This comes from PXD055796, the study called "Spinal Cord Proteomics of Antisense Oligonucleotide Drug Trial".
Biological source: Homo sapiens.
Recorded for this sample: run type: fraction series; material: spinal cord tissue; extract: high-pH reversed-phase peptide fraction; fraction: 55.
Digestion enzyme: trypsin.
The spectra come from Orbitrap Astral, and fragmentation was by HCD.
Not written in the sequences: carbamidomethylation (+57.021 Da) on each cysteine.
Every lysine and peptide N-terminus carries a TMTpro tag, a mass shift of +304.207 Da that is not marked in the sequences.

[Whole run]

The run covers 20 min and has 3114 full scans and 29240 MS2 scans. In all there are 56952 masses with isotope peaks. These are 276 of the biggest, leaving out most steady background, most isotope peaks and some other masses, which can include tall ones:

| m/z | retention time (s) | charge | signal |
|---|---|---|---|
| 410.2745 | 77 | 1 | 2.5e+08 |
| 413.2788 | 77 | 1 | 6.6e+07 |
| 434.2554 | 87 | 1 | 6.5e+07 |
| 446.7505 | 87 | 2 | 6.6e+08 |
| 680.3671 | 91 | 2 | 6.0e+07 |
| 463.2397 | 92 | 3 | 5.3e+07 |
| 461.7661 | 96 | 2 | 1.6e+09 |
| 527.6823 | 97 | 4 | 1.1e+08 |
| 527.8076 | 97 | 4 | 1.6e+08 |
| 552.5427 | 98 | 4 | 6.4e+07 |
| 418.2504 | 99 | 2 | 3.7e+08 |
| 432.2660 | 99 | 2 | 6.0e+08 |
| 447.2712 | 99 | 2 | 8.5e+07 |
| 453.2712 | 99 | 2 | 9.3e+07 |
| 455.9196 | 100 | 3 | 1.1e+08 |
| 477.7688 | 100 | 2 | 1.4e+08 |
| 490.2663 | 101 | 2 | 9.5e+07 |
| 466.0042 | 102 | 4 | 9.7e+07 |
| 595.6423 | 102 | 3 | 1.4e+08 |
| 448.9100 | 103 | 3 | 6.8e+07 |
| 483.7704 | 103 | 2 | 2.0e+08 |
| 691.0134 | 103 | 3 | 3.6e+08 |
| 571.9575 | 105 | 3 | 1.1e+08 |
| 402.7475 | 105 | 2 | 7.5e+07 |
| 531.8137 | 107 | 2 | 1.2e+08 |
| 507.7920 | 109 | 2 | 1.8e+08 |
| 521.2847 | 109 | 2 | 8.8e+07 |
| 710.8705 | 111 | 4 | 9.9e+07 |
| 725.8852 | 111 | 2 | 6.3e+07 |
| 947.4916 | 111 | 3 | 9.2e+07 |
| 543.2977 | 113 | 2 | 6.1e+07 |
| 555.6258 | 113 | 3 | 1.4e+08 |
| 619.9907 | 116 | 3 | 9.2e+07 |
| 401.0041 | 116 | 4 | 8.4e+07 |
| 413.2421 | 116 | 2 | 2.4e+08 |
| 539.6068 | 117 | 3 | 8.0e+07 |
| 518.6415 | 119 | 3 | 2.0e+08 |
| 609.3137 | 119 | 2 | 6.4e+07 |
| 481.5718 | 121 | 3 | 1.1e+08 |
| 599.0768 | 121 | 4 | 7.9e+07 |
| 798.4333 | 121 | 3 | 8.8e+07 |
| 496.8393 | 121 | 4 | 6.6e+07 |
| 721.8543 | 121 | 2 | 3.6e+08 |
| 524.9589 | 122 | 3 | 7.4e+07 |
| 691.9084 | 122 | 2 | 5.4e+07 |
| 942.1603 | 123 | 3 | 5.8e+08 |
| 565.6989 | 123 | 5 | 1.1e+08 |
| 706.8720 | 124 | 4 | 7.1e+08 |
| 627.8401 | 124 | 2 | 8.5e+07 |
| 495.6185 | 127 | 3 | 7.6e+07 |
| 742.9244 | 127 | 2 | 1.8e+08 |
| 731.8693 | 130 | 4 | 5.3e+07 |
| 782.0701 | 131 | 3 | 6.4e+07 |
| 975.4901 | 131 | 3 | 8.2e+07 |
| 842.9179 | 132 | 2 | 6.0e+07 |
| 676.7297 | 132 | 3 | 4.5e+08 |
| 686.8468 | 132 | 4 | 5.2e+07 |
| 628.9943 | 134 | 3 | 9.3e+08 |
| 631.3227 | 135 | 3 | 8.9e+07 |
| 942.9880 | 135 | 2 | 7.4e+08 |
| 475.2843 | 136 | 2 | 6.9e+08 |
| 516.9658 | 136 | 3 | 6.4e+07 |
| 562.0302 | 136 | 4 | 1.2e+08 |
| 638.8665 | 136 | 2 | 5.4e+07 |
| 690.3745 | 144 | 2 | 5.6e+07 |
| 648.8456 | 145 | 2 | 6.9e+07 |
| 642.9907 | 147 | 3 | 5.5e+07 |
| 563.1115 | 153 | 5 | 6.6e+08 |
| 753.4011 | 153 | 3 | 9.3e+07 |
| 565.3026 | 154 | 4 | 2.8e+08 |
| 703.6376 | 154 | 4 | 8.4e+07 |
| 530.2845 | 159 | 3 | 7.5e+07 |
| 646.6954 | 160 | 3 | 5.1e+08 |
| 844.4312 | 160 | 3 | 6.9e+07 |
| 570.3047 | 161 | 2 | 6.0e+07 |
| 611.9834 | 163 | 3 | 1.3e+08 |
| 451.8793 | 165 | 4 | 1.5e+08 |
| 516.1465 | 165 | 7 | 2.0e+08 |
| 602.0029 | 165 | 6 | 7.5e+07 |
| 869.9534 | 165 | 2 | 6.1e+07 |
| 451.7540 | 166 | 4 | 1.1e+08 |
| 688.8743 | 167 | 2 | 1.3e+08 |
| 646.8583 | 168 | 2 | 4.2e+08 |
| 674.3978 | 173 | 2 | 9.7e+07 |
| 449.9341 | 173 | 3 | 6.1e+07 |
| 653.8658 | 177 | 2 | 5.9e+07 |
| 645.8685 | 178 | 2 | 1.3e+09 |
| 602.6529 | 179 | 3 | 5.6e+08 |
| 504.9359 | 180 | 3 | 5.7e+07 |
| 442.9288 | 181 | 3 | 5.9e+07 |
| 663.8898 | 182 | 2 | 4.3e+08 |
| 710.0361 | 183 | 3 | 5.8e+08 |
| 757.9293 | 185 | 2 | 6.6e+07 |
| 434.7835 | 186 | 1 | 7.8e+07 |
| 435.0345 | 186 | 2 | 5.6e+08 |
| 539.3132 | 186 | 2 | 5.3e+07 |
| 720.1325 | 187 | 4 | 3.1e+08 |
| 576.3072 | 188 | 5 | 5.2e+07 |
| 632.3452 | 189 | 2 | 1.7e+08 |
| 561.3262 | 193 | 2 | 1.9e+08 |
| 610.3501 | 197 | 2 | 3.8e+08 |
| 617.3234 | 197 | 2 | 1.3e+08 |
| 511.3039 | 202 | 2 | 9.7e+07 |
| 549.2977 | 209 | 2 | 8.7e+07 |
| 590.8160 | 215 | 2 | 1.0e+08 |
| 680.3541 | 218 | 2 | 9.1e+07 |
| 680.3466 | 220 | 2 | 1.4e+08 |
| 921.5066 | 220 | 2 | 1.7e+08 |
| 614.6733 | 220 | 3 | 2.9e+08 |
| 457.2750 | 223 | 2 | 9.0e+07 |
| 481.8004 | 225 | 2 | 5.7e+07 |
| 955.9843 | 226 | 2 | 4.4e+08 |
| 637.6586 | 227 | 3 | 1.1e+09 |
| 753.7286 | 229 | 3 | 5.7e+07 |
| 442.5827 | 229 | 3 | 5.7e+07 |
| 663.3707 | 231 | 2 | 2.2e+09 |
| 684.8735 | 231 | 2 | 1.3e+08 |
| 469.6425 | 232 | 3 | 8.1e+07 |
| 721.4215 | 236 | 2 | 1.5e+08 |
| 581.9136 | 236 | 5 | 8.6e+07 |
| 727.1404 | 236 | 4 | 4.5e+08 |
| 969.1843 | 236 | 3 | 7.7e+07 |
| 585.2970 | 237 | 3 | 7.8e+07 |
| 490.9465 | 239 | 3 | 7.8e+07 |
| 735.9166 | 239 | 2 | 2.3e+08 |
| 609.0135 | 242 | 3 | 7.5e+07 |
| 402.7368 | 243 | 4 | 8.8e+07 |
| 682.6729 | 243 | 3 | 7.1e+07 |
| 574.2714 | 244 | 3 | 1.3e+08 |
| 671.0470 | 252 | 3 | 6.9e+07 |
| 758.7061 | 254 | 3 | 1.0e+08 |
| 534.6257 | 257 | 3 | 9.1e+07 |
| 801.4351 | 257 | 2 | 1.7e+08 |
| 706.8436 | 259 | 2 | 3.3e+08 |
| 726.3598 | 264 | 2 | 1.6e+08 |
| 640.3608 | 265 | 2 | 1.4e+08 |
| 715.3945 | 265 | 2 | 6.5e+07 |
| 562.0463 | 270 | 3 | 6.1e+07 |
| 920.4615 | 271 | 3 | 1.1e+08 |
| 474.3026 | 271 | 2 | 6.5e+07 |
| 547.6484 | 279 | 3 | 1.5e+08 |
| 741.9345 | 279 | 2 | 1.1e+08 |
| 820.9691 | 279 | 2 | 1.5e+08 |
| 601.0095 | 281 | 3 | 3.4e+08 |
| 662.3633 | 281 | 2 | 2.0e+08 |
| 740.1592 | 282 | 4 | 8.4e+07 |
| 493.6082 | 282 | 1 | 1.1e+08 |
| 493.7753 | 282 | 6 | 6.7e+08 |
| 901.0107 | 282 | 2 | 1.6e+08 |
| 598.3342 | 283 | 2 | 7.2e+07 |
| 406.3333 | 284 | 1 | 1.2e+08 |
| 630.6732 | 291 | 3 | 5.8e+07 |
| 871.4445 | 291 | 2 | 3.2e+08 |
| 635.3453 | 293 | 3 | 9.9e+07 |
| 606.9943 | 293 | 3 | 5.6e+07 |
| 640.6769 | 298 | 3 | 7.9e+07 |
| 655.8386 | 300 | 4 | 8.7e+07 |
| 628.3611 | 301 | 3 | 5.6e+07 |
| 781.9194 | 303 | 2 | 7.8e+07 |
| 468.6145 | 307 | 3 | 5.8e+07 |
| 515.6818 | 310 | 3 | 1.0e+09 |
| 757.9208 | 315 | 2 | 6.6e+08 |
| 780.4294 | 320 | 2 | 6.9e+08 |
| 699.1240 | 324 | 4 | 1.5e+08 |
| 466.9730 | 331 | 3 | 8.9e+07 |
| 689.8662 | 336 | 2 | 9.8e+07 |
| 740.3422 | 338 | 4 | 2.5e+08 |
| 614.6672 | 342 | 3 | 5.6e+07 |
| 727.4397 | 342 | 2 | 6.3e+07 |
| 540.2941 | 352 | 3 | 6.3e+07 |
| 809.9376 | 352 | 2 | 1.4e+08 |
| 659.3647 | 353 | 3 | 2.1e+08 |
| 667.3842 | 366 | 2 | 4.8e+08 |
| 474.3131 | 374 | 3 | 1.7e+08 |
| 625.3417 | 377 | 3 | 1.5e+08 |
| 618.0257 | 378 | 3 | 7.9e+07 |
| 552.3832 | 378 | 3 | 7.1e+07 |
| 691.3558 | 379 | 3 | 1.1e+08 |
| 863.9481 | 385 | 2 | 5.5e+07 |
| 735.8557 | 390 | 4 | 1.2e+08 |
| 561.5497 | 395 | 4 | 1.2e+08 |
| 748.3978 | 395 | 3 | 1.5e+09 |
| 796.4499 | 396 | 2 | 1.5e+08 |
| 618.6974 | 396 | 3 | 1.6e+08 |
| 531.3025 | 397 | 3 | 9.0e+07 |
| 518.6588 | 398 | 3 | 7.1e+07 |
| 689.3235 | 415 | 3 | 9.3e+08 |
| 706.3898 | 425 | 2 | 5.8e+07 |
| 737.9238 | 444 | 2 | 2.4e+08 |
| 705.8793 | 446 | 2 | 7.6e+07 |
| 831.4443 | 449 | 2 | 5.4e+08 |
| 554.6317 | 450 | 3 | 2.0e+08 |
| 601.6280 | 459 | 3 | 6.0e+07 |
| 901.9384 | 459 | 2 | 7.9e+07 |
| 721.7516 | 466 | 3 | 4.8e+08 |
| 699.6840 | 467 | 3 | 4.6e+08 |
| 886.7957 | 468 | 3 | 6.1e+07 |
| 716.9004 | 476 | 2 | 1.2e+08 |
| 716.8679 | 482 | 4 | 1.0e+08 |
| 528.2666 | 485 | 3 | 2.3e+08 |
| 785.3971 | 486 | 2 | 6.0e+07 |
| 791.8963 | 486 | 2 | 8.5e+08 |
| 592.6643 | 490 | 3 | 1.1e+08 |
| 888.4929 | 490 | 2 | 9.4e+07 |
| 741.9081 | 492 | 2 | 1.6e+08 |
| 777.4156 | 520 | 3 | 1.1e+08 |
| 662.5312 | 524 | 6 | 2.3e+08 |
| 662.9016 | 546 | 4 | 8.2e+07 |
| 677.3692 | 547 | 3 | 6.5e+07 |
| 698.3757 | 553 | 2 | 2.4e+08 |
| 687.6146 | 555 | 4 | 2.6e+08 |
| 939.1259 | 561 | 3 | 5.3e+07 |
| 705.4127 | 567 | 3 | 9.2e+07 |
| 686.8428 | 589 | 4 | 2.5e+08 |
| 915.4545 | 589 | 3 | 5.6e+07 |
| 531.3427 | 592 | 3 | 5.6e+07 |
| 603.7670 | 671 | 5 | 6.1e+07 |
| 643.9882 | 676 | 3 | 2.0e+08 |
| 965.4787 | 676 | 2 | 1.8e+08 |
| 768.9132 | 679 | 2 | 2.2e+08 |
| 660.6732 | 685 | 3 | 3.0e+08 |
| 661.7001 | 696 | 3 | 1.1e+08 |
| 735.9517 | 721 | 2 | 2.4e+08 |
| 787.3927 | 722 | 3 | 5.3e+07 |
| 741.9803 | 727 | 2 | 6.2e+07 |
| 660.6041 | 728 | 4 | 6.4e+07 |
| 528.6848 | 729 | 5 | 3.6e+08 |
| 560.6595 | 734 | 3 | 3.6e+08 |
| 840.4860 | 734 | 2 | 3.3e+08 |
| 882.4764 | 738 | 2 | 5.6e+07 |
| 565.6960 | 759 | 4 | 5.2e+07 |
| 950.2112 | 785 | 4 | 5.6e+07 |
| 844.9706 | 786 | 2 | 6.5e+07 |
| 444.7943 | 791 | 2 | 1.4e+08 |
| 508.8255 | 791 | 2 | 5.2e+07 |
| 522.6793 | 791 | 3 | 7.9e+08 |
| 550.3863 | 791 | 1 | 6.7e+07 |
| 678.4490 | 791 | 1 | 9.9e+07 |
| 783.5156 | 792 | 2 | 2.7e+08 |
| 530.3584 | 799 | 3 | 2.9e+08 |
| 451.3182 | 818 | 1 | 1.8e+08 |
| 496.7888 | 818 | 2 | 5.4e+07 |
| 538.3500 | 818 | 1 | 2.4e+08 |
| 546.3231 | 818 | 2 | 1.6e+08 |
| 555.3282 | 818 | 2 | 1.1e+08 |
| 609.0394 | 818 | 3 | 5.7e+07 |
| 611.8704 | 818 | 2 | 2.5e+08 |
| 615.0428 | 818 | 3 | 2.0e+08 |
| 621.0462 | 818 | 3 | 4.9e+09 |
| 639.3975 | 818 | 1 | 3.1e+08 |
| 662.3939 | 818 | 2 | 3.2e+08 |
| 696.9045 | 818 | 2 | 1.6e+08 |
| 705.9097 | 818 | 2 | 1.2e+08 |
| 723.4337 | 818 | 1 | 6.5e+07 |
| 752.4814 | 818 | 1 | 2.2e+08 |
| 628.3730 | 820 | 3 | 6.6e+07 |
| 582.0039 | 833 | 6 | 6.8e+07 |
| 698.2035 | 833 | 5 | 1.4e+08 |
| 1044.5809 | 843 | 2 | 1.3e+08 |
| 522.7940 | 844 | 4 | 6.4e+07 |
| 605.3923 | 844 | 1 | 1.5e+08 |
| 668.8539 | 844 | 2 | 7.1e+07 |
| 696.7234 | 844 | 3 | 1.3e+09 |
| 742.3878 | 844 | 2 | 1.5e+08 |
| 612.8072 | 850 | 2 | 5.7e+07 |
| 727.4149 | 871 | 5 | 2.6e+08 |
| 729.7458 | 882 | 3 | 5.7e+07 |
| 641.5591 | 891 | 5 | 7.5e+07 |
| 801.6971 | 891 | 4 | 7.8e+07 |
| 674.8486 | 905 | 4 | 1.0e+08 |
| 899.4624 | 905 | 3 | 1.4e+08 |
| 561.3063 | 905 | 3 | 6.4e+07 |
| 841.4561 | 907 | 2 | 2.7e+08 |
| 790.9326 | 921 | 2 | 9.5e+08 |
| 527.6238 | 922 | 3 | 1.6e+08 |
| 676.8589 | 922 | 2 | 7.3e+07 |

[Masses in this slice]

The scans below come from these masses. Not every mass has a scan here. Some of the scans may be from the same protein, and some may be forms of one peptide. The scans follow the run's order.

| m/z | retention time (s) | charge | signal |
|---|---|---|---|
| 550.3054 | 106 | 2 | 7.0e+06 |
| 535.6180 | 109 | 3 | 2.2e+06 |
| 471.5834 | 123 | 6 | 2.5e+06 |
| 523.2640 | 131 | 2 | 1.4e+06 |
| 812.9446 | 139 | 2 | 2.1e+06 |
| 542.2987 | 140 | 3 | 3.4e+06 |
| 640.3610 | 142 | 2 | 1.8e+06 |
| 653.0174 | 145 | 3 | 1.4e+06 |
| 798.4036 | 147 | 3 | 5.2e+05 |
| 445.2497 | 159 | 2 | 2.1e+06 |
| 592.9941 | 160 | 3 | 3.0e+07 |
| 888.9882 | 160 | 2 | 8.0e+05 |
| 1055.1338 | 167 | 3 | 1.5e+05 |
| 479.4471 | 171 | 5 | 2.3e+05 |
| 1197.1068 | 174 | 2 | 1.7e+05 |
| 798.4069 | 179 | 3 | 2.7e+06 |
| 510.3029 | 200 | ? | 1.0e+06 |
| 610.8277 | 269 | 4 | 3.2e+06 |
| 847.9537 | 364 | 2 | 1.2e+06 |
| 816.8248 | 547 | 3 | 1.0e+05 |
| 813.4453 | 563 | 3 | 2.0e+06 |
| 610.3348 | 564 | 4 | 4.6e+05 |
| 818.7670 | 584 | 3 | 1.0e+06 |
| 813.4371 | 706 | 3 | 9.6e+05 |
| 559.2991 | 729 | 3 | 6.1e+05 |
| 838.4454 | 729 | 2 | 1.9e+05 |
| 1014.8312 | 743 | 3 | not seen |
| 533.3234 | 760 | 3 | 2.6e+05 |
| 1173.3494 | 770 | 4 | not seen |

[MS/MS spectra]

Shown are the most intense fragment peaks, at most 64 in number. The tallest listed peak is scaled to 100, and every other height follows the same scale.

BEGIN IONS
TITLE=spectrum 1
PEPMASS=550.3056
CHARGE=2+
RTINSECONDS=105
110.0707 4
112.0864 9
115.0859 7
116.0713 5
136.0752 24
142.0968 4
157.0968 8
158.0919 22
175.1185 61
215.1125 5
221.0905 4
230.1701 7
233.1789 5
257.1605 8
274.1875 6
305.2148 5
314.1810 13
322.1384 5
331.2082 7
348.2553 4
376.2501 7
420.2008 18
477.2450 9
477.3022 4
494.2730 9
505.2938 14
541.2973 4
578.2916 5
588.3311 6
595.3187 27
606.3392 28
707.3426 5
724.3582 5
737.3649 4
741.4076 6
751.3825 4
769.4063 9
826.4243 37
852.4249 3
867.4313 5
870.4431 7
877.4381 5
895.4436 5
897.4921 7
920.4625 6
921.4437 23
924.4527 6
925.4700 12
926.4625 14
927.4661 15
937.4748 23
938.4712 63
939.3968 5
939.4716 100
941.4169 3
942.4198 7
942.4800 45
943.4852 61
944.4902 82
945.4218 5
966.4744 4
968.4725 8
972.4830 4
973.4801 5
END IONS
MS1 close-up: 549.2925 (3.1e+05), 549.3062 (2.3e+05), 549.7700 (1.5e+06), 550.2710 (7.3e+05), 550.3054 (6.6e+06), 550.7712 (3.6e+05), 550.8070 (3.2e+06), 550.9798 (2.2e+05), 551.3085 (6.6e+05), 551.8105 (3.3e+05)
Peptide call: AETYGVR
Assignment confidence: very high, 99%
Lower-ranked matches: nothing close
Assignments: 175.1185 y1, 274.1875 y2, 331.2082 y3, 494.2730 y4, 595.3187 y5, 724.3582 y6, 376.2501 b1, 505.2938 b2, 606.3392 b3, 769.4063 b4, 826.4243 b5, 158.0919 y1-17, 257.1605 y2-17, 314.1810 y3-17, 477.2450 y4-17, 578.2916 y5-17, 707.3426 y6-17, 588.3311 b3-18, 348.2553 a1, 477.3022 a2, 741.4076 a4, 541.2973 prec-18^2, 322.1384 TYG internal, 112.0864 immonium R-17, 136.0752 immonium Y, 305.2148 cleaved tag

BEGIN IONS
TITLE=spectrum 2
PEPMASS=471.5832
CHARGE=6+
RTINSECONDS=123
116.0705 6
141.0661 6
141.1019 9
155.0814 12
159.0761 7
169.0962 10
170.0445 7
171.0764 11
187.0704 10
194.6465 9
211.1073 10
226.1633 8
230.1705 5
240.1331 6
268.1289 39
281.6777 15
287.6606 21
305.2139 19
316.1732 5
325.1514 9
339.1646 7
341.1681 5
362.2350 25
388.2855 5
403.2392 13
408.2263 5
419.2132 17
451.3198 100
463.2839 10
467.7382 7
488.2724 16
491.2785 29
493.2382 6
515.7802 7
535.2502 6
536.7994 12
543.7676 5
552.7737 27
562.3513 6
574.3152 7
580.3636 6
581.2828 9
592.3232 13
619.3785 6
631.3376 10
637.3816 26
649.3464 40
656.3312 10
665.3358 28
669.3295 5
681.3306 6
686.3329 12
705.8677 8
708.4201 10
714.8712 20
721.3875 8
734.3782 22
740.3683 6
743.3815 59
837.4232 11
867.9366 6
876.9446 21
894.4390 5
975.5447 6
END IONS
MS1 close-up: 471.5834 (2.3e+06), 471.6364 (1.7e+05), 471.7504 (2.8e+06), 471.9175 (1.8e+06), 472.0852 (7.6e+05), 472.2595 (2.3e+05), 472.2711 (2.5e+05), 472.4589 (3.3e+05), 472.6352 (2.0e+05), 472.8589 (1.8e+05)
Peptide call: GETGPAGRP[Oxidation]GEVGPP[Oxidation]GPP[Oxidation]GPAGEK
Assignment confidence: moderate, 65%
Lower-ranked matches: nothing close
Assignments: 451.3198 y1, 226.1633 y1^2, 580.3636 y2, 637.3816 y3, 708.4201 y4, 403.2392 y5^2, 975.5447 y7, 488.2724 y7^2, 536.7994 y8^2, 362.2350 b1, 491.2785 b2, 592.3232 b3, 649.3464 b4, 515.7802 b8^2, 665.3358 b11^2, 714.8712 b12^2, 743.3815 b13^2, 876.9446 b16^2, 562.3513 y2-18, 281.6777 y2-18^2, 619.3785 y3-18, 574.3152 b3-18, 631.3376 b4-18, 656.3312 b11-18^2, 705.8677 b12-18^2, 734.3782 b13-18^2, 867.9366 b16-18^2, 463.2839 a2, 141.0661 TG-18 internal, 141.1019 PA-28 internal, 155.0814 GP internal, 159.0761 TG internal, 169.0962 PA internal, 171.0764 P[Oxidation]G internal, 187.0704 GE internal, 211.1073 PP[Oxidation] internal, 268.1289 GPP[Oxidation] internal, 325.1514 GPP[Oxidation]G internal, 339.1646 P[Oxidation]GPA internal, 493.2382 PP[Oxidation]GPAG internal, 535.2502 PP[Oxidation]GPP[Oxidation]G internal, 305.2139 cleaved tag

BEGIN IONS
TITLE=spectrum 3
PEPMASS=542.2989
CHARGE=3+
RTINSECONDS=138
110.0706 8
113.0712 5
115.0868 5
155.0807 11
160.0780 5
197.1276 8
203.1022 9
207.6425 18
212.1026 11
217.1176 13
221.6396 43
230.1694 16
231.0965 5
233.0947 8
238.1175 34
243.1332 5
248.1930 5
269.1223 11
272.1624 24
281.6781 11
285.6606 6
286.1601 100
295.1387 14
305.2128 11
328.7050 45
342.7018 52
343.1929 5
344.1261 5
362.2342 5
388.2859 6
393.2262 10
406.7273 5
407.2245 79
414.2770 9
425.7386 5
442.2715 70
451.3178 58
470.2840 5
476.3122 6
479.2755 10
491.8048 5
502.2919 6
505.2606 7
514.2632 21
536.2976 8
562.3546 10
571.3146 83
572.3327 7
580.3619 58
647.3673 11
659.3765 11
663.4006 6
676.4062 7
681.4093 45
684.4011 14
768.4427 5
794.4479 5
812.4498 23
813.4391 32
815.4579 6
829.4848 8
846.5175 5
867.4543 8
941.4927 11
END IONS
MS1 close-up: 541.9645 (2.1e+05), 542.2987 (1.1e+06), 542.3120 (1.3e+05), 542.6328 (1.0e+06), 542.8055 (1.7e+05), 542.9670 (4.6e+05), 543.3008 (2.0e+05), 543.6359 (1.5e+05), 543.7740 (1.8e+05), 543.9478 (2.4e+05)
Peptide call: HEIEMTEK
Assignment confidence: very high, 99%
Lower-ranked matches: nothing close
Assignments: 451.3178 y1, 580.3619 y2, 681.4093 y3, 812.4498 y4, 406.7273 y4^2, 941.4927 y5, 442.2715 b1, 221.6396 b1^2, 571.3146 b2, 286.1601 b2^2, 684.4011 b3, 342.7018 b3^2, 813.4391 b4, 407.2245 b4^2, 562.3546 y2-18, 281.6781 y2-18^2, 663.4006 y3-18, 514.2632 b6-18^2, 414.2770 a1, 536.2976 prec-18^3, 203.1022 TE-28 internal, 231.0965 TE internal, 233.0947 MT internal, 243.1332 EI internal, 110.0706 immonium H, 305.2128 cleaved tag

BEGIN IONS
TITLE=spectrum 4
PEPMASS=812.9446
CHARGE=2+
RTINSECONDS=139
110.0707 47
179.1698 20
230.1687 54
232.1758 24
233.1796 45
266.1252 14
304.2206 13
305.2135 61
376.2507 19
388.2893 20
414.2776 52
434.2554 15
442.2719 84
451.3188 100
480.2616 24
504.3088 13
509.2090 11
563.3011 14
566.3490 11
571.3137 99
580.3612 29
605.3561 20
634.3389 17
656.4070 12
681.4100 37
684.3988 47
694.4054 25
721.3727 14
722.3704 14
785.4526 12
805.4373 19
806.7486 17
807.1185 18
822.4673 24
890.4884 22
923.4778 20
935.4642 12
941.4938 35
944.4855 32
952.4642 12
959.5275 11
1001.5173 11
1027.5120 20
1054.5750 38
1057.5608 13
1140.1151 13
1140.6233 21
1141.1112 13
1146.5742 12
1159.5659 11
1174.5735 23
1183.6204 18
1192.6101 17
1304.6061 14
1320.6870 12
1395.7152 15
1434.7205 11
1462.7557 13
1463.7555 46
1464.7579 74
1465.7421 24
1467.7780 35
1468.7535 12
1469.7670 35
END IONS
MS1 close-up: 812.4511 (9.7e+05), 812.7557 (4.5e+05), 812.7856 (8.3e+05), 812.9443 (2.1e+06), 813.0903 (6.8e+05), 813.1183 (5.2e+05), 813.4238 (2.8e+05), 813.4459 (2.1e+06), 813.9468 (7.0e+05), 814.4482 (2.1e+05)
Same neutral mass as scan 3, at another charge and at about the same time. The peaks in common include that scan's b1, b2, b3, y1, y2, y3 and y5.
Peptide call: HEIEMTEK
Assignment confidence: very high, 99%
Lower-ranked matches: nothing close
Assignments: 451.3188 y1, 580.3612 y2, 681.4100 y3, 941.4938 y5, 1054.5750 y6, 1183.6204 y7, 442.2719 b1, 571.3137 b2, 684.3988 b3, 944.4855 b5, 1174.5735 b7, 923.4778 y5-18, 1027.5120 b6-18, 414.2776 a1, 656.4070 a3, 1146.5742 a7, 110.0707 immonium H, 305.2135 cleaved tag

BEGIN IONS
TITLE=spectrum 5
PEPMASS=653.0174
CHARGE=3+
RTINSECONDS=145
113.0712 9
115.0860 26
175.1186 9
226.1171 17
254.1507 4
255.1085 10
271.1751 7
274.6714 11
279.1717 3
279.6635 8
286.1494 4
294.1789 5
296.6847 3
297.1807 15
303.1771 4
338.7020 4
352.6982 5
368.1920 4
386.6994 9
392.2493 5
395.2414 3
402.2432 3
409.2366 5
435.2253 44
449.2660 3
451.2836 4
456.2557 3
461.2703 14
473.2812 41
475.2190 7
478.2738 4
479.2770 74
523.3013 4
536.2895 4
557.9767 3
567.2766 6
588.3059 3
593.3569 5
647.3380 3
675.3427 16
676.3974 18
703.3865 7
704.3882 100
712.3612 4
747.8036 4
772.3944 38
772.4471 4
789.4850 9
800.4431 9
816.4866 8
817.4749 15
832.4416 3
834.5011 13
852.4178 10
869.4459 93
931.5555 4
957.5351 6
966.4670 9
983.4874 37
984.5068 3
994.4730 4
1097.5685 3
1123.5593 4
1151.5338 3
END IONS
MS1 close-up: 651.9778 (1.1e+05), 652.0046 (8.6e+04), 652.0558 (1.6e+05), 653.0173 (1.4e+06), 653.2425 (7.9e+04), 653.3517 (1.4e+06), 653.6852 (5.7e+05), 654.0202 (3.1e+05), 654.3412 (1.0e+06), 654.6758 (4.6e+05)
Peptide call: SSPQIRN[Deamidated]PPSDAVQR
Assignment confidence: high, 85%
Lower-ranked matches: nothing close
Assignments: 175.1186 y1, 303.1771 y2, 402.2432 y3, 473.2812 y4, 588.3059 y5, 675.3427 y6, 772.3944 y7, 386.6994 y7^2, 869.4459 y8, 435.2253 y8^2, 392.2493 b1, 479.2770 b2, 704.3882 b4, 817.4749 b5, 286.1494 y2-17, 456.2557 y4-17, 852.4178 y8-17, 966.4670 y9-18, 1123.5593 y10-17, 461.2703 b2-18, 800.4431 b5-17, 536.2895 b7-17^2, 451.2836 a2, 676.3974 a4, 647.3380 prec-17^3, 226.1171 PQ internal, 567.2766 PPSDAV internal

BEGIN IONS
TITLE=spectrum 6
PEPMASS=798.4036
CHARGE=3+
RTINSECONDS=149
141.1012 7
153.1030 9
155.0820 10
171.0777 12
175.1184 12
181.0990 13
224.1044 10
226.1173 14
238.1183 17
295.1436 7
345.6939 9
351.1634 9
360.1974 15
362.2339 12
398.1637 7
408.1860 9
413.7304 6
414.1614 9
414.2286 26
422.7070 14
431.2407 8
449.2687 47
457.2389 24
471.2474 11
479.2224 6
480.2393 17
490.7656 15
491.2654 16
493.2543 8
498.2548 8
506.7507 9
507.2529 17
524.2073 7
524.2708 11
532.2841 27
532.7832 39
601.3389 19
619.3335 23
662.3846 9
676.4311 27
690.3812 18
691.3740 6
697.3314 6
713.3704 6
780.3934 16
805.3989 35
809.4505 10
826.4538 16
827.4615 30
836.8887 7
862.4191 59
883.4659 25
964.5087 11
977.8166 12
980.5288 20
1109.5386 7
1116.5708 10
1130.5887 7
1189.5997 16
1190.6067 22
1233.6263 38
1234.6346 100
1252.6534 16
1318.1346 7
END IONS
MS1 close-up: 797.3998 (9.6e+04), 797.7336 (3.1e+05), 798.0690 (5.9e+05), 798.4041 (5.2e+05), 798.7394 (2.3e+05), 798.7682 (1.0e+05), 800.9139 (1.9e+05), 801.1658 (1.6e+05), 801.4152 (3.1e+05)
Peptide call: GSP[Oxidation]GADGPAGAPGTPGPQGIAGQR
Assignment confidence: moderate, 75%
Lower-ranked matches: nothing close
Assignments: 175.1184 y1, 360.1974 y3, 431.2407 y4, 601.3389 y6, 826.4538 y8, 413.7304 y8^2, 883.4659 y9, 980.5288 y10, 490.7656 y10^2, 362.2339 b1, 449.2687 b2, 619.3335 b4, 690.3812 b5, 805.3989 b6, 862.4191 b7, 532.2841 y11-18^2, 532.7832 y11-17^2, 226.1173 GPA internal, 414.1614 P[Oxidation]GADG internal, 507.2529 PGTPGP internal, 491.2654 y10^2 13C

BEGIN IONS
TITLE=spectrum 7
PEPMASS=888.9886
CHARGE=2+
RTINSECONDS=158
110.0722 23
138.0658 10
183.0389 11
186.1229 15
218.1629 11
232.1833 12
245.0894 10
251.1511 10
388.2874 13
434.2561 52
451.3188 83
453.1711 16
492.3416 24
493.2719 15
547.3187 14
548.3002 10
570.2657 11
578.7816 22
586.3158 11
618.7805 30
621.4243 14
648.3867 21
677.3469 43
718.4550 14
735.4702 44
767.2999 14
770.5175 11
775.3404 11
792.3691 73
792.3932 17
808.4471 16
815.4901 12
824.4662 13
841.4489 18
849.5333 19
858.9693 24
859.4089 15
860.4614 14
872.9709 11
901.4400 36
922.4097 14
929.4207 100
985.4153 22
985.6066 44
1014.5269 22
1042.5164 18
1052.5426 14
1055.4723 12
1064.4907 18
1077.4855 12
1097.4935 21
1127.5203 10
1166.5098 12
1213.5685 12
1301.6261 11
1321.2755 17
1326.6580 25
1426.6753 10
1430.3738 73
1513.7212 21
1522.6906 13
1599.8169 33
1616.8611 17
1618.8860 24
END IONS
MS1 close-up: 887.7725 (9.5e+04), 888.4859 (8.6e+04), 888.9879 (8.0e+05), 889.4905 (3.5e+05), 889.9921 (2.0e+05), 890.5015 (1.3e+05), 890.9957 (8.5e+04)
Peptide call: ENEDHLNGLK
Assignment confidence: very high, 99%
Lower-ranked matches: nothing close
Assignments: 451.3188 y1, 621.4243 y3, 735.4702 y4, 985.6066 y6, 434.2561 b1, 548.3002 b2, 677.3469 b3, 792.3691 b4, 929.4207 b5, 1042.5164 b6, 578.7816 b7^2, 1213.5685 b8, 1326.6580 b9, 775.3404 b4-17, 570.2657 b7-17^2, 251.1511 HL internal, 110.0722 immonium H

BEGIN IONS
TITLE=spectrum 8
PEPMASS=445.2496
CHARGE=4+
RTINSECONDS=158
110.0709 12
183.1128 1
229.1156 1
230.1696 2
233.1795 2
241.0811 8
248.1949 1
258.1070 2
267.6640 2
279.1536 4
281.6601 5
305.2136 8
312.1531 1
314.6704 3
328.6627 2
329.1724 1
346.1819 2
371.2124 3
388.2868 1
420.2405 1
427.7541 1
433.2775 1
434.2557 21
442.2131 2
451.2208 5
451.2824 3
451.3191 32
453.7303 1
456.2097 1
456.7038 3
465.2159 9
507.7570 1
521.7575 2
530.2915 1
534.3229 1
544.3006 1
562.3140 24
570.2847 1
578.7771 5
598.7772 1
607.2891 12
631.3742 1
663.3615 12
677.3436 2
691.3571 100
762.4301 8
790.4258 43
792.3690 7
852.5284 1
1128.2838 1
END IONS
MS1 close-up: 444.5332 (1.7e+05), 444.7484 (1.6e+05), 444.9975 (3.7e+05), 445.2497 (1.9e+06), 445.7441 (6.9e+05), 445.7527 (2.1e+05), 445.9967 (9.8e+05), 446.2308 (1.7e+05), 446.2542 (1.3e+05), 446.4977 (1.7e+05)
Peptide call: ENEDHLNGLK via the M+1 peak
Assignment confidence: very high, 99%
Lower-ranked matches: nothing close
Assignments: 451.3191 y1, 434.2557 b1, 677.3436 b3, 792.3690 b4, 465.2159 b5^2, 521.7575 b6^2, 578.7771 b7^2, 607.2891 b8^2, 663.3615 y9-18^2, 530.2915 b2-18, 456.2097 b5-18^2, 456.7038 b5-17^2, 598.7772 b8-17^2, 110.0709 immonium H, 305.2136 cleaved tag

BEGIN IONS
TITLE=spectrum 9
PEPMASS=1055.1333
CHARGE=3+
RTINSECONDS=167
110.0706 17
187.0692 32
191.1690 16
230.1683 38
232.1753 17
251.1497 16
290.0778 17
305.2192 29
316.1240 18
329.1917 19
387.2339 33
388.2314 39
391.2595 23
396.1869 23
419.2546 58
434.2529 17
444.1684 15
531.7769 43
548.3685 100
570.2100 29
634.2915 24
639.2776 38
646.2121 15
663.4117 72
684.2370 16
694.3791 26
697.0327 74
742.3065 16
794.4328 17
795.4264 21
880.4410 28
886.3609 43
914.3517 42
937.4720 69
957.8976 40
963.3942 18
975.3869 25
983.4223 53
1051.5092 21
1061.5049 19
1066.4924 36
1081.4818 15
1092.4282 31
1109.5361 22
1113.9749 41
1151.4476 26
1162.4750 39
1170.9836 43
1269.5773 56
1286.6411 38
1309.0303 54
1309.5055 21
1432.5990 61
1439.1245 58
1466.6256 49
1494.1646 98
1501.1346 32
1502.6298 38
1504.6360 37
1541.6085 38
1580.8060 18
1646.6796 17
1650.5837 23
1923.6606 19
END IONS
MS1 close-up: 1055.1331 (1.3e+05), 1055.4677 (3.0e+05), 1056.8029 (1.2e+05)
Peptide call: NFQEGGCTACECSHLGNNCDPK
Assignment confidence: very high, 99%
Lower-ranked matches: nothing close
Assignments: 548.3685 y2, 1051.5092 y6, 983.4223 y14^2, 419.2546 b1, 694.3791 b3, 880.4410 b5, 937.4720 b6, 1269.5773 b9, 1170.9836 b18^2, 1541.6085 b11-17, 1162.4750 b18-17^2, 391.2595 a1, 110.0706 immonium H

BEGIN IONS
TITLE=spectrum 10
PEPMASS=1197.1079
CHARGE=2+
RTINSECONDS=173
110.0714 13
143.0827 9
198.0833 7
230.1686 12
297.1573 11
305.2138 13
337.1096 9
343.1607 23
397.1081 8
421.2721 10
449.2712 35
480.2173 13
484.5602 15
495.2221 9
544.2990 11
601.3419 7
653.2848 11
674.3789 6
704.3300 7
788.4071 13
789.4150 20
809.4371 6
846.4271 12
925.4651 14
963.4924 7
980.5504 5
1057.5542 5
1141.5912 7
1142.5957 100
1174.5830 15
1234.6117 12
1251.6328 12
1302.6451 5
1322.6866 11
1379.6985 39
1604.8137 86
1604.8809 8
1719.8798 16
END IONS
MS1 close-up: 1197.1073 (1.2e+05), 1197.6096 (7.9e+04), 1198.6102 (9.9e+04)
Peptide call: GSPGADGPAGAP[Oxidation]GTPGPQGIAGQR
Assignment confidence: very low, 25%
Lower-ranked matches: GSPGADGPAGAPGTP[Oxidation]GPQGIAGQR - very low, 10%
Same sequence; the site is what is uncertain.
Assignments for the leading candidate: 601.3419 y6, 1251.6328 y13, 1322.6866 y14, 1379.6985 y15, 1604.8137 y18, 449.2712 b2, 674.3789 b5, 789.4150 b6, 846.4271 b7, 1142.5957 b11, 809.4371 y8-17, 963.4924 y10-17, 1234.6117 y13-17, 925.4651 b8-18, 421.2721 a2, 297.1573 PAGA internal, 343.1607 AP[Oxidation]GT internal, 495.2221 PGADGP internal, 305.2138 cleaved tag

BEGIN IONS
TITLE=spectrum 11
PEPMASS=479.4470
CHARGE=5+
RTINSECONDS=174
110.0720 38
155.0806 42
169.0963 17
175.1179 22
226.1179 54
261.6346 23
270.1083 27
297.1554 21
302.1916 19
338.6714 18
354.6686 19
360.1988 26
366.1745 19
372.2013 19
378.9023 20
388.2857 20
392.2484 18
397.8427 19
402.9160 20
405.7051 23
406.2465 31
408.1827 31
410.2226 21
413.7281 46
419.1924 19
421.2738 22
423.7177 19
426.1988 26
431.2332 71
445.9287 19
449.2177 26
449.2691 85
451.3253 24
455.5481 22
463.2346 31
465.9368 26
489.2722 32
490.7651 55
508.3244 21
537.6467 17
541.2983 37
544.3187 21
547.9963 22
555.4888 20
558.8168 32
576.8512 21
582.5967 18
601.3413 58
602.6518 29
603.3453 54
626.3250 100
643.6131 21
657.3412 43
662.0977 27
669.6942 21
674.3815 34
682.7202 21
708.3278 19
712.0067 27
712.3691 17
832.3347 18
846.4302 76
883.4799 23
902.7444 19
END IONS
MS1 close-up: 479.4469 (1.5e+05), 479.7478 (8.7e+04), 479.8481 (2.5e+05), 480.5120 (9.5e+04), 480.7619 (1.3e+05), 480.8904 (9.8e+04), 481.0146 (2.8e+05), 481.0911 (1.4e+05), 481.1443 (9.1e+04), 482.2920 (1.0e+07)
Peptide call: GSPGADGPAGAP[Oxidation]GTPGPQGIAGQR
Assignment confidence: moderate, 65%
Lower-ranked matches: GSPGADGPAGAPGTP[Oxidation]GPQGIAGQR - very low, 5%
Same sequence; the site is what is uncertain.
Assignments for the leading candidate: 175.1179 y1, 360.1988 y3, 431.2332 y4, 544.3187 y5, 601.3413 y6, 413.7281 y8^2, 883.4799 y9, 490.7651 y10^2, 541.2983 y11^2, 626.3250 y13^2, 449.2691 b2, 603.3453 b4, 674.3815 b5, 846.4302 b7, 712.3691 y7-17, 421.2738 a2, 226.1179 PGA internal, 270.1083 DGP internal, 297.1554 PAGA internal, 426.1988 P[Oxidation]GTPG internal

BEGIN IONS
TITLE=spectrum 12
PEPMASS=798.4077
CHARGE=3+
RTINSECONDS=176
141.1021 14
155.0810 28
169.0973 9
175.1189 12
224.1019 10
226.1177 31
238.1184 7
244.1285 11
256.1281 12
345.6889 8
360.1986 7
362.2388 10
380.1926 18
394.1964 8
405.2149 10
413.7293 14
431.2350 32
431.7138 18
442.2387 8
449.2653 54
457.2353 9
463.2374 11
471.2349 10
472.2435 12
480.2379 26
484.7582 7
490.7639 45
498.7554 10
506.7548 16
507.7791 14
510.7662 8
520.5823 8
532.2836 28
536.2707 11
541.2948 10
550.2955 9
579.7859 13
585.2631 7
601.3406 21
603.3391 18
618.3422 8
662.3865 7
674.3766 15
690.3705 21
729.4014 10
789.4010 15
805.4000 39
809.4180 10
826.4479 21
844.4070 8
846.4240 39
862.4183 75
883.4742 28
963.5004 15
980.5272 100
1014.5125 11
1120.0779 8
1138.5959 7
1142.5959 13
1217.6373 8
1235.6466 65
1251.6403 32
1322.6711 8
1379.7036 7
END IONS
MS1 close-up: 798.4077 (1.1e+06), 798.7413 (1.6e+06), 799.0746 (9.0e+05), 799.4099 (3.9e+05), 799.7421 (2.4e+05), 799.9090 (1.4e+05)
Peptide call: unknown

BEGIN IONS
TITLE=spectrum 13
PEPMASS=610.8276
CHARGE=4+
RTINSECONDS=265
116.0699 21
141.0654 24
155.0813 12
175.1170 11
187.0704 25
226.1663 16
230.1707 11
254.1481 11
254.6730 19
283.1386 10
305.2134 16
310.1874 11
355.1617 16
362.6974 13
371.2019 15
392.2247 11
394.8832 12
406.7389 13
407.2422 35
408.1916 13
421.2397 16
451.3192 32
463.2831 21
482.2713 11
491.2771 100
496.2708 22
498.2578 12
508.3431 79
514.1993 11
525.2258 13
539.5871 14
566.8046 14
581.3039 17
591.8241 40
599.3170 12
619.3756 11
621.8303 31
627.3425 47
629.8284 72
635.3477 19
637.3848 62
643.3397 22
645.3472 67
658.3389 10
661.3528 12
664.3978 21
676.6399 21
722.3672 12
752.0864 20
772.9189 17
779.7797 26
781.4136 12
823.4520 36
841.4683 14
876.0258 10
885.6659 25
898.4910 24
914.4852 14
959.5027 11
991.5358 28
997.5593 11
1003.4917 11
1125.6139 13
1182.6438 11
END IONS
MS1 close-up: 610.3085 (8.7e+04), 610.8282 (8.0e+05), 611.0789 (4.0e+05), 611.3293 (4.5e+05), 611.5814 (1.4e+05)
Peptide call: GEPGPVGVQGPP[Oxidation]GPAGEEGK
Assignment confidence: moderate, 70%
Lower-ranked matches: nothing close
Assignments: 451.3192 y1, 226.1663 y1^2, 508.3431 y2, 254.6730 y2^2, 637.3848 y3, 823.4520 y5, 991.5358 y7, 496.2708 y7^2, 581.3039 y9^2, 629.8284 y10^2, 658.3389 y11^2, 722.3672 y12^2, 491.2771 b2, 645.3472 b4, 841.4683 b6, 898.4910 b7, 997.5593 b8, 1125.6139 b9, 1182.6438 b10, 619.3756 y3-18, 310.1874 y3-18^2, 627.3425 b4-18, 463.2831 a2, 155.0813 PG internal, 187.0704 GE internal, 254.1481 GPV internal, 283.1386 QGP internal, 355.1617 PAGE internal, 525.2258 P[Oxidation]GPAGE internal, 305.2134 cleaved tag

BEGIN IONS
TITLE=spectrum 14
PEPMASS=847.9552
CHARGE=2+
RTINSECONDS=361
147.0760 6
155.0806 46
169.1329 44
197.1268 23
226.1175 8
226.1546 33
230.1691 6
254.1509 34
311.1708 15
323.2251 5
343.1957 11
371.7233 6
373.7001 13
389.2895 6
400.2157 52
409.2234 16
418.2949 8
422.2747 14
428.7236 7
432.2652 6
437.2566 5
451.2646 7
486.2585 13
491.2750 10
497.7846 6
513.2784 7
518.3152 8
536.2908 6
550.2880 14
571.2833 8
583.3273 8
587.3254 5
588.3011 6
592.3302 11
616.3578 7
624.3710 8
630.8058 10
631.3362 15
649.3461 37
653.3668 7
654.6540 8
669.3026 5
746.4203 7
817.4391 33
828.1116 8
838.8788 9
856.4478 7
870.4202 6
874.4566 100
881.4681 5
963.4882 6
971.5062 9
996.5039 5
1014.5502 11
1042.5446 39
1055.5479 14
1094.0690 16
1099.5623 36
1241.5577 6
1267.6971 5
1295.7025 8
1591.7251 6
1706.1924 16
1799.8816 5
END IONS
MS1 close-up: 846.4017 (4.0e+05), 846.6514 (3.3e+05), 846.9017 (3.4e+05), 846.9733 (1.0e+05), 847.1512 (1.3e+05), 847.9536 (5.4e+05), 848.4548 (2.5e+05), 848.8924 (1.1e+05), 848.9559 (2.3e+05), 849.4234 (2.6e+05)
Peptide call: GETGPAGPAGPVGPVGA
Assignment confidence: very high, 99%
Lower-ranked matches: nothing close
Assignments: 147.0760 y2, 343.1957 y4, 400.2157 y5, 653.3668 y8, 491.2750 b2, 592.3302 b3, 649.3461 b4, 817.4391 b6, 874.4566 b7, 971.5062 b8, 1042.5446 b9, 1099.5623 b10, 1295.7025 b12, 631.3362 b4-18, 856.4478 b7-18, 1014.5502 a9, 1267.6971 a12, 155.0806 GP internal, 169.1329 PV-28 internal, 197.1268 PV internal, 226.1175 GPA internal, 254.1509 GPV internal, 311.1708 GPVG internal

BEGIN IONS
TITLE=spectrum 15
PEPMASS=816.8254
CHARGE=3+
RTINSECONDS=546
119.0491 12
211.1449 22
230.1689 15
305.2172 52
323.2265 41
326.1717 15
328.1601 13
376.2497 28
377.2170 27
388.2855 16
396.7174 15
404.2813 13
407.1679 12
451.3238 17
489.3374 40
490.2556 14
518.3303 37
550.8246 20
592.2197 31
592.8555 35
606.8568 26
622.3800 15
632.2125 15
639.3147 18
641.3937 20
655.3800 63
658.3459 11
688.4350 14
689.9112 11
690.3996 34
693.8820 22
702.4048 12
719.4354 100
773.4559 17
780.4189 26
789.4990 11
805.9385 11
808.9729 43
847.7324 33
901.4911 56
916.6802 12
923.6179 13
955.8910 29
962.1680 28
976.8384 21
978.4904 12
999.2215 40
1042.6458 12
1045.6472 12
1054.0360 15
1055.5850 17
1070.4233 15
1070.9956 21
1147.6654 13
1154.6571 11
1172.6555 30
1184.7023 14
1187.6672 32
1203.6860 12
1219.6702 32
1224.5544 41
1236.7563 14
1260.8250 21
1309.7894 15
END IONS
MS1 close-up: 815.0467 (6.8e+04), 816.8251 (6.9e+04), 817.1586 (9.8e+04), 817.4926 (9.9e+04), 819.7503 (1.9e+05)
Peptide call: ALMCKPPPLIPNGK
Assignment confidence: very high, 99%
Lower-ranked matches: nothing close
Assignments: 451.3238 y1, 622.3800 y3, 719.4354 y4, 1042.6458 y7, 1236.7563 y9, 376.2497 b1, 489.3374 b2, 606.8568 b5^2, 655.3800 b6^2, 808.9729 b9^2, 702.4048 y4-17, 518.3303 PPPLI internal

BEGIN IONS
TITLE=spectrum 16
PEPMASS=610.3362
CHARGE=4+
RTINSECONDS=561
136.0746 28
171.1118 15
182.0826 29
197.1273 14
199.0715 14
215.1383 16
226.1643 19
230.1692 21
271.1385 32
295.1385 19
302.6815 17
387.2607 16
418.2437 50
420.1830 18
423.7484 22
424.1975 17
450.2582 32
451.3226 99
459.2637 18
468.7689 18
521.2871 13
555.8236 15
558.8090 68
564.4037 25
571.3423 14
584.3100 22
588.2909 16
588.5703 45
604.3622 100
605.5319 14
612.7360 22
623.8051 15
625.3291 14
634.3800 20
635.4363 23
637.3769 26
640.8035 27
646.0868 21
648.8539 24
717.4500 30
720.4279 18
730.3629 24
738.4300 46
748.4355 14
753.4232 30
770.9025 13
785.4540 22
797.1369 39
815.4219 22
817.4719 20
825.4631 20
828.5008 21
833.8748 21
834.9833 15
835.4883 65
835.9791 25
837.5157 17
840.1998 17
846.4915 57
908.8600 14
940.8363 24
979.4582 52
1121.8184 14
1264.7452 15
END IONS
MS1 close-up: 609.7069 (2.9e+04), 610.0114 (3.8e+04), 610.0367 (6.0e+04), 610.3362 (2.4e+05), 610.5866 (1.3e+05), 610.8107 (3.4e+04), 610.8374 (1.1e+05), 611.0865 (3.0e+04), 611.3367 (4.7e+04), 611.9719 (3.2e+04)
Peptide call: VAELEAQAASEVTPTGEK
Assignment confidence: high, 90%
Lower-ranked matches: nothing close
Assignments: 451.3226 y1, 226.1643 y1^2, 637.3769 y3, 738.4300 y4, 835.4883 y5, 418.2437 y5^2, 468.7689 y6^2, 604.3622 b3, 717.4500 b4, 846.4915 b5, 720.4279 y4-18, 817.4719 y5-18, 271.1385 AQA internal

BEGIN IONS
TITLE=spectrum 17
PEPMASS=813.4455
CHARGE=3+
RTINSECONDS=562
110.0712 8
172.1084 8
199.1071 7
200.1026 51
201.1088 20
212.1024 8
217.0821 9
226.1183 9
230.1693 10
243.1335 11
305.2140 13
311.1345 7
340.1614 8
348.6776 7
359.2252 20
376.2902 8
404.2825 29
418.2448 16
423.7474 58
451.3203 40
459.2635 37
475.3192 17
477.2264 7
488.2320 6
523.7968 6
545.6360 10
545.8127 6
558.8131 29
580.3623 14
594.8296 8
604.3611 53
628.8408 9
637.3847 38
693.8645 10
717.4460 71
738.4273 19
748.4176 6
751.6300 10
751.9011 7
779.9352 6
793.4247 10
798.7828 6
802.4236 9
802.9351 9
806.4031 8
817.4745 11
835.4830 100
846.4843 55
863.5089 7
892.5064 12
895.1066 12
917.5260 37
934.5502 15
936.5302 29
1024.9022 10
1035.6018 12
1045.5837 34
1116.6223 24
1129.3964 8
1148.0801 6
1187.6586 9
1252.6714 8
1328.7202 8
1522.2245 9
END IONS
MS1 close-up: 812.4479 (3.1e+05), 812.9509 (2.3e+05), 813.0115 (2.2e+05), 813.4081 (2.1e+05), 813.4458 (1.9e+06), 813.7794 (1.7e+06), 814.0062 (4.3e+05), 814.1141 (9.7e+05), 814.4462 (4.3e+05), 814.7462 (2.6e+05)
The same neutral mass as scan 16, in a different charge state and at about the same time. The peaks in common include scan 16's b3, b4, b5, y1, y3, y4, y5 and y5^2.
Peptide call: VAELEAQAASEVTPTGEK
Assignment confidence: very high, 99%
Lower-ranked matches: nothing close
Assignments: 451.3203 y1, 580.3623 y2, 637.3847 y3, 738.4273 y4, 835.4830 y5, 418.2448 y5^2, 936.5302 y6, 1035.6018 y7, 404.2825 b1, 475.3192 b2, 604.3611 b3, 717.4460 b4, 846.4843 b5, 917.5260 b6, 1045.5837 b7, 1116.6223 b8, 1187.6586 b9, 817.4745 y5-18, 376.2902 a1, 172.1084 AQ-28 internal, 199.1071 TP internal, 200.1026 AQ internal, 217.0821 SE internal, 243.1335 EL internal, 305.2140 cleaved tag

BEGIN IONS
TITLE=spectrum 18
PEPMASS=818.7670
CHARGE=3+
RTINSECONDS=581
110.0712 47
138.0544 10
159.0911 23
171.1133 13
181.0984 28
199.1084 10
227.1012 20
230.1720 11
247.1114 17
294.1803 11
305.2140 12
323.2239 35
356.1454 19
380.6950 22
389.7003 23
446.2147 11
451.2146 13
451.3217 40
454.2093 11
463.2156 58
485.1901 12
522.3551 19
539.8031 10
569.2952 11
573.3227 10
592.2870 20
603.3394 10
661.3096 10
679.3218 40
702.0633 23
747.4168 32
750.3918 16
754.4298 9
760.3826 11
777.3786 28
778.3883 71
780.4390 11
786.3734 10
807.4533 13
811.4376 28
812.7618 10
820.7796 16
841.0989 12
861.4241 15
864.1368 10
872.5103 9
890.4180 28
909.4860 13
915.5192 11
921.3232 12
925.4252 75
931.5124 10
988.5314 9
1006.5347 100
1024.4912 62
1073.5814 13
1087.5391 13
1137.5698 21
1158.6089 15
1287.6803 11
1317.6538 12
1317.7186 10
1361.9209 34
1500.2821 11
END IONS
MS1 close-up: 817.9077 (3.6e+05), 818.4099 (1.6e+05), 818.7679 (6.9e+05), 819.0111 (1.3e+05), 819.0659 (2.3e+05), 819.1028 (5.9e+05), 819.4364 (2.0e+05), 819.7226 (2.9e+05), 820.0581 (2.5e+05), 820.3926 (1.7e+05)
Peptide call: DGDSVM[Oxidation]VLPTIPEEEAK
Assignment confidence: very high, 99%
Lower-ranked matches: nothing close
Assignments: 451.3217 y1, 522.3551 y2, 780.4390 y4, 909.4860 y5, 1006.5347 y6, 1317.7186 y9, 592.2870 b3, 679.3218 b4, 778.3883 b5, 925.4252 b6, 1024.4912 b7, 1137.5698 b8, 988.5314 y6-18, 661.3096 b4-18, 760.3826 b5-18, 861.4241 b6-64, 1073.5814 b8-64, 1317.6538 b10-18, 750.3918 a5, 812.7618 prec-18^3, 356.1454 PEE internal, 485.1901 PEEE internal, 305.2140 cleaved tag

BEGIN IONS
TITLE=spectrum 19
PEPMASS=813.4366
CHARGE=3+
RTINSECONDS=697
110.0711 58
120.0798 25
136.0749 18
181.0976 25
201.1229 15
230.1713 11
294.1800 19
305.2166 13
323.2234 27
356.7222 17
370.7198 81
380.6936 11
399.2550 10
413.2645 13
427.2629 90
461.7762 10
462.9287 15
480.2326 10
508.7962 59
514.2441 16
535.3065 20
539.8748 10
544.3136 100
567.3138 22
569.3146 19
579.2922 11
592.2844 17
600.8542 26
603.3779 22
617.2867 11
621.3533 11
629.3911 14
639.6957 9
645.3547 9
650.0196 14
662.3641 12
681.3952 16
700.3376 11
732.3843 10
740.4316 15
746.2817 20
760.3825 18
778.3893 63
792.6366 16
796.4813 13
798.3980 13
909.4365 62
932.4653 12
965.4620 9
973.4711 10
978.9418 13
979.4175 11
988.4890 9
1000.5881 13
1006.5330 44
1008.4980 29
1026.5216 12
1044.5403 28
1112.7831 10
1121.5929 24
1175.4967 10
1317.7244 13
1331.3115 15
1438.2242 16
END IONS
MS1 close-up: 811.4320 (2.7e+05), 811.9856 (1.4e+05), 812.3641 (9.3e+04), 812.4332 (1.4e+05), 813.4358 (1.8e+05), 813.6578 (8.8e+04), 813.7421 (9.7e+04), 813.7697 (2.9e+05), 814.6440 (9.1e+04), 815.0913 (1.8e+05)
Compared with scan 18, the neutral mass is about 15.99 Da lighter. Recurring here: scan 18's b3, b5, y6 and y9. Shifted by that mass: that scan's b6 to 909.4365, b7 to 1008.4980, b8 to 1121.5929.
Peptide call: DGDSVMVLPTIPEEEAK
Assignment confidence: high, 90%
Lower-ranked matches: nothing close
Assignments: 1006.5330 y6, 1317.7244 y9, 592.2844 b3, 778.3893 b5, 909.4365 b6, 1008.4980 b7, 1121.5929 b8, 760.3825 b5-18, 305.2166 cleaved tag

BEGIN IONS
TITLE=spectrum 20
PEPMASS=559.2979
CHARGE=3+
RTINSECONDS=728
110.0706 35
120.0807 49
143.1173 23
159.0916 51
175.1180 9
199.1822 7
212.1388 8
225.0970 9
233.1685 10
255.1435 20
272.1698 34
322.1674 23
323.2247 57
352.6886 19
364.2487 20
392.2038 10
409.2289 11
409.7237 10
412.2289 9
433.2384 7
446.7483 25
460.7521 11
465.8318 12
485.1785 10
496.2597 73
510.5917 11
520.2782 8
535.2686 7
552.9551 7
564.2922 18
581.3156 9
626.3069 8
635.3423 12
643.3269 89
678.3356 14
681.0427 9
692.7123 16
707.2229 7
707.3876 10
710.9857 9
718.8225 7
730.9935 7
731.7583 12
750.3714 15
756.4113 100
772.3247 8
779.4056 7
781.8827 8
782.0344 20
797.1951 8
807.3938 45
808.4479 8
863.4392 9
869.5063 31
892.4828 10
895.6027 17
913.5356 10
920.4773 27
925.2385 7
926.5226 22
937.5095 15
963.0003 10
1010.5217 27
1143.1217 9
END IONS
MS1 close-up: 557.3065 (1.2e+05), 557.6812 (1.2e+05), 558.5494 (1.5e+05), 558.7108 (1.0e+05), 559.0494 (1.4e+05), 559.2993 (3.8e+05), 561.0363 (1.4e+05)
Peptide call: GDSWGILFSHPR
Assignment confidence: very high, 99%
Lower-ranked matches: nothing close
Assignments: 175.1180 y1, 272.1698 y2, 409.2289 y3, 496.2597 y4, 643.3269 y5, 322.1674 y5^2, 756.4113 y6, 926.5226 y8, 564.2922 b3, 750.3714 b4, 807.3938 b5, 920.4773 b6, 255.1435 y2-17, 392.2038 y3-17, 626.3069 y5-17, 892.4828 a6, 225.0970 SH internal, 110.0706 immonium H, 120.0807 immonium F, 159.0916 immonium W

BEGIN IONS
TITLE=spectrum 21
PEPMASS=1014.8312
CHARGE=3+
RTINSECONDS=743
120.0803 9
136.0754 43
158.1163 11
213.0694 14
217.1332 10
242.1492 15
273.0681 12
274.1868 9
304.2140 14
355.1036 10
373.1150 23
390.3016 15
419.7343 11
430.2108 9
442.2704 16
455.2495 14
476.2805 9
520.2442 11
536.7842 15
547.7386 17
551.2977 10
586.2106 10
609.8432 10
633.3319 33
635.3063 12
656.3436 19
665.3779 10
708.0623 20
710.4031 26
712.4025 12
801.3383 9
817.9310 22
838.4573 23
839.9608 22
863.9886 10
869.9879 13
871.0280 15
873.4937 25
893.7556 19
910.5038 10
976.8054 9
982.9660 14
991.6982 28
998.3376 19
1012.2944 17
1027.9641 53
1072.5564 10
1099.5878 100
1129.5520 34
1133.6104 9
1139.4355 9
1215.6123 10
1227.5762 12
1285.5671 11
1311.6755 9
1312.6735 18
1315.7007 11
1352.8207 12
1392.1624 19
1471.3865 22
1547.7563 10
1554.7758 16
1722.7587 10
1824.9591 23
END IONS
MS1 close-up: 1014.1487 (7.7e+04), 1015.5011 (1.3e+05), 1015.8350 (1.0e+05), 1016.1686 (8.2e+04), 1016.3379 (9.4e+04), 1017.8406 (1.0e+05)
Peptide call: LEYQAYELQECPDPEPFANGIVR
Assignment confidence: high, 90%
Lower-ranked matches: nothing close
Assignments: 274.1868 y2, 873.4937 y8, 1099.5878 y10, 1311.6755 y12, 656.3436 y12^2, 710.4031 b3, 838.4573 b4, 1072.5564 b6, 1554.7758 b10-17, 390.3016 a1, 373.1150 CPD internal, 430.2108 PFAN internal, 120.0803 immonium F, 136.0754 immonium Y

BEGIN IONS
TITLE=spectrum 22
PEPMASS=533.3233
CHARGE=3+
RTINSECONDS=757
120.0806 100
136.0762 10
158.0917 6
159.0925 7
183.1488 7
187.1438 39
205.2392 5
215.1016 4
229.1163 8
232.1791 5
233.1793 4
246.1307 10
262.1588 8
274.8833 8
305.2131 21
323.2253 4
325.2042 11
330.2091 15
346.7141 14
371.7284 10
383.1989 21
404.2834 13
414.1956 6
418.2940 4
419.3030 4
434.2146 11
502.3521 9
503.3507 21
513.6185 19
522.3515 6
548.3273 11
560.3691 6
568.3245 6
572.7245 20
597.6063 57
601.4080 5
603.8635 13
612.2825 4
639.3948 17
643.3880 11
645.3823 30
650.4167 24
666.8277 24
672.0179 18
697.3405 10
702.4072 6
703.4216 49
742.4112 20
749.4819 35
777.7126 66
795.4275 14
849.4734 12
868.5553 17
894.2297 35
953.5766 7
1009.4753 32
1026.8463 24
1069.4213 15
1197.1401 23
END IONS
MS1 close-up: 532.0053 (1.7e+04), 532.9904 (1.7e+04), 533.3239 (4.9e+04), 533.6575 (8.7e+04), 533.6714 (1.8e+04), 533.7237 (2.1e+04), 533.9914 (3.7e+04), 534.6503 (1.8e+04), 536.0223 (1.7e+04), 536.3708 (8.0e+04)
Peptide call: VVFVFGPD[Dehydrated]K
Assignment confidence: high, 90%
Lower-ranked matches: nothing close
Assignments: 548.3273 y2, 645.3823 y3, 702.4072 y4, 849.4734 y5, 404.2834 b1, 503.3507 b2, 650.4167 b3, 749.4819 b4, 953.5766 b6, 120.0806 immonium F, 305.2131 cleaved tag

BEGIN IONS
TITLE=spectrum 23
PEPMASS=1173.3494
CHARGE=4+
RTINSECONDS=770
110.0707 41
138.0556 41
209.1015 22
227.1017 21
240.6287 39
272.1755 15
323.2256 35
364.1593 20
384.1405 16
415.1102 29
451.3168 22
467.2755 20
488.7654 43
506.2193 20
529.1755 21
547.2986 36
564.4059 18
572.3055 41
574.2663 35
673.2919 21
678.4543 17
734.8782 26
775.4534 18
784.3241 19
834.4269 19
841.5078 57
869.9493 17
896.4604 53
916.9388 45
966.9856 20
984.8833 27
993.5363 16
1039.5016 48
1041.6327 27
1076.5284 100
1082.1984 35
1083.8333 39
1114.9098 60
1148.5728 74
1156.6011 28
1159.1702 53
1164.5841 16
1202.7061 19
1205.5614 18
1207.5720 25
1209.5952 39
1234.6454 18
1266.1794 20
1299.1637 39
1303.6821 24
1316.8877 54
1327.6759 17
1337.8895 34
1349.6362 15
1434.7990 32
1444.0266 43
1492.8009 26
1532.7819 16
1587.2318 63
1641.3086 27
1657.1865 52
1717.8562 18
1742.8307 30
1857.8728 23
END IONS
Peptide call: none found

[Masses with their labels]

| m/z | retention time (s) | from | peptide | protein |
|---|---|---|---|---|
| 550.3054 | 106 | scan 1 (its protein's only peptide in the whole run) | AETYGVR | TAGLN3 (rests on one peptide) |
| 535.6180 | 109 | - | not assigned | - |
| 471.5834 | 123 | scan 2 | GETGPAGRP[Oxidation]GEVGPP[Oxidation]GPP[Oxidation]GPAGEK (uncertain) | COL1A1, if the peptide is right |
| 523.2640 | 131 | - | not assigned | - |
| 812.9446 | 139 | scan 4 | HEIEMTEK | LAMA2 |
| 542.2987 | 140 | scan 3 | HEIEMTEK | LAMA2 |
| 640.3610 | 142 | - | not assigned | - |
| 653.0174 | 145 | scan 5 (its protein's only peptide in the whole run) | SSPQIRN[Deamidated]PPSDAVQR | CASK (rests on one peptide) |
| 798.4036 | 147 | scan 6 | GSP[Oxidation]GADGPAGAPGTPGPQGIAGQR (uncertain) | COL1A1, if the peptide is right |
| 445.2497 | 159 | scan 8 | ENEDHLNGLK via the M+1 peak | LAMA2 |
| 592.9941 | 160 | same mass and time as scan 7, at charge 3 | ENEDHLNGLK | LAMA2 |
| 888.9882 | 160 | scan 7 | ENEDHLNGLK | LAMA2 |
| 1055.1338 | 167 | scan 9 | NFQEGGCTACECSHLGNNCDPK | LAMA2 |
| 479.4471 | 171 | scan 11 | GSPGADGPAGAP[Oxidation]GTPGPQGIAGQR (uncertain) | COL1A1, if the peptide is right |
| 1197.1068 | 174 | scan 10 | GSPGADGPAGAP[Oxidation]GTPGPQGIAGQR (only a guess) | COL1A1, if the peptide is right |
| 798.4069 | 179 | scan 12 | not assigned | - |
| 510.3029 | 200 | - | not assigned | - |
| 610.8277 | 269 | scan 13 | GEPGPVGVQGPP[Oxidation]GPAGEEGK (uncertain) | COL1A1, if the peptide is right |
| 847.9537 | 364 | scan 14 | GETGPAGPAGPVGPVGA | COL1A1 |
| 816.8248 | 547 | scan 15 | ALMCKPPPLIPNGK | CSMD2 (or a close relative) |
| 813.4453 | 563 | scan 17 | VAELEAQAASEVTPTGEK | HOMER3 |
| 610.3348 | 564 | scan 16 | VAELEAQAASEVTPTGEK | HOMER3 |
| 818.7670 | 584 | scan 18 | DGDSVM[Oxidation]VLPTIPEEEAK | PRDX6 |
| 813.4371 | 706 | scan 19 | DGDSVMVLPTIPEEEAK | PRDX6 |
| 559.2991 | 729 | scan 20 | GDSWGILFSHPR | PRDX6 |
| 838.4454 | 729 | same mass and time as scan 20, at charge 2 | GDSWGILFSHPR | PRDX6 |
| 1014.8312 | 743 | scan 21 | LEYQAYELQECPDPEPFANGIVR | CSMD2 (or a close relative) |
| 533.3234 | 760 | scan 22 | VVFVFGPD[Dehydrated]K | PRDX6 |
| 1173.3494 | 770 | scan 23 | not assigned | - |

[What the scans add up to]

- Scans 3, 4, 7, 8 and 9: 3 peptides of Laminin subunit alpha-2 (LAMA2, P24043). These scans cover residues 1005-1026, 1302-1309 and 1990-1999 of its 3122 residues.
- Scans 15 and 21: 2 peptides of Isoform 4 of CUB and sushi domain-containing protein 2 (CSMD2, Q7Z408-4). These scans cover residues 2111-2133 and 3153-3166 of its 3631 residues. Each could also come from a close relative.
- Scans 18, 19, 20 and 22: 3 peptides of Peroxiredoxin-6 (PRDX6, P30041). These scans cover residues 30-41, 133-141 and 183-199 of its 224 residues.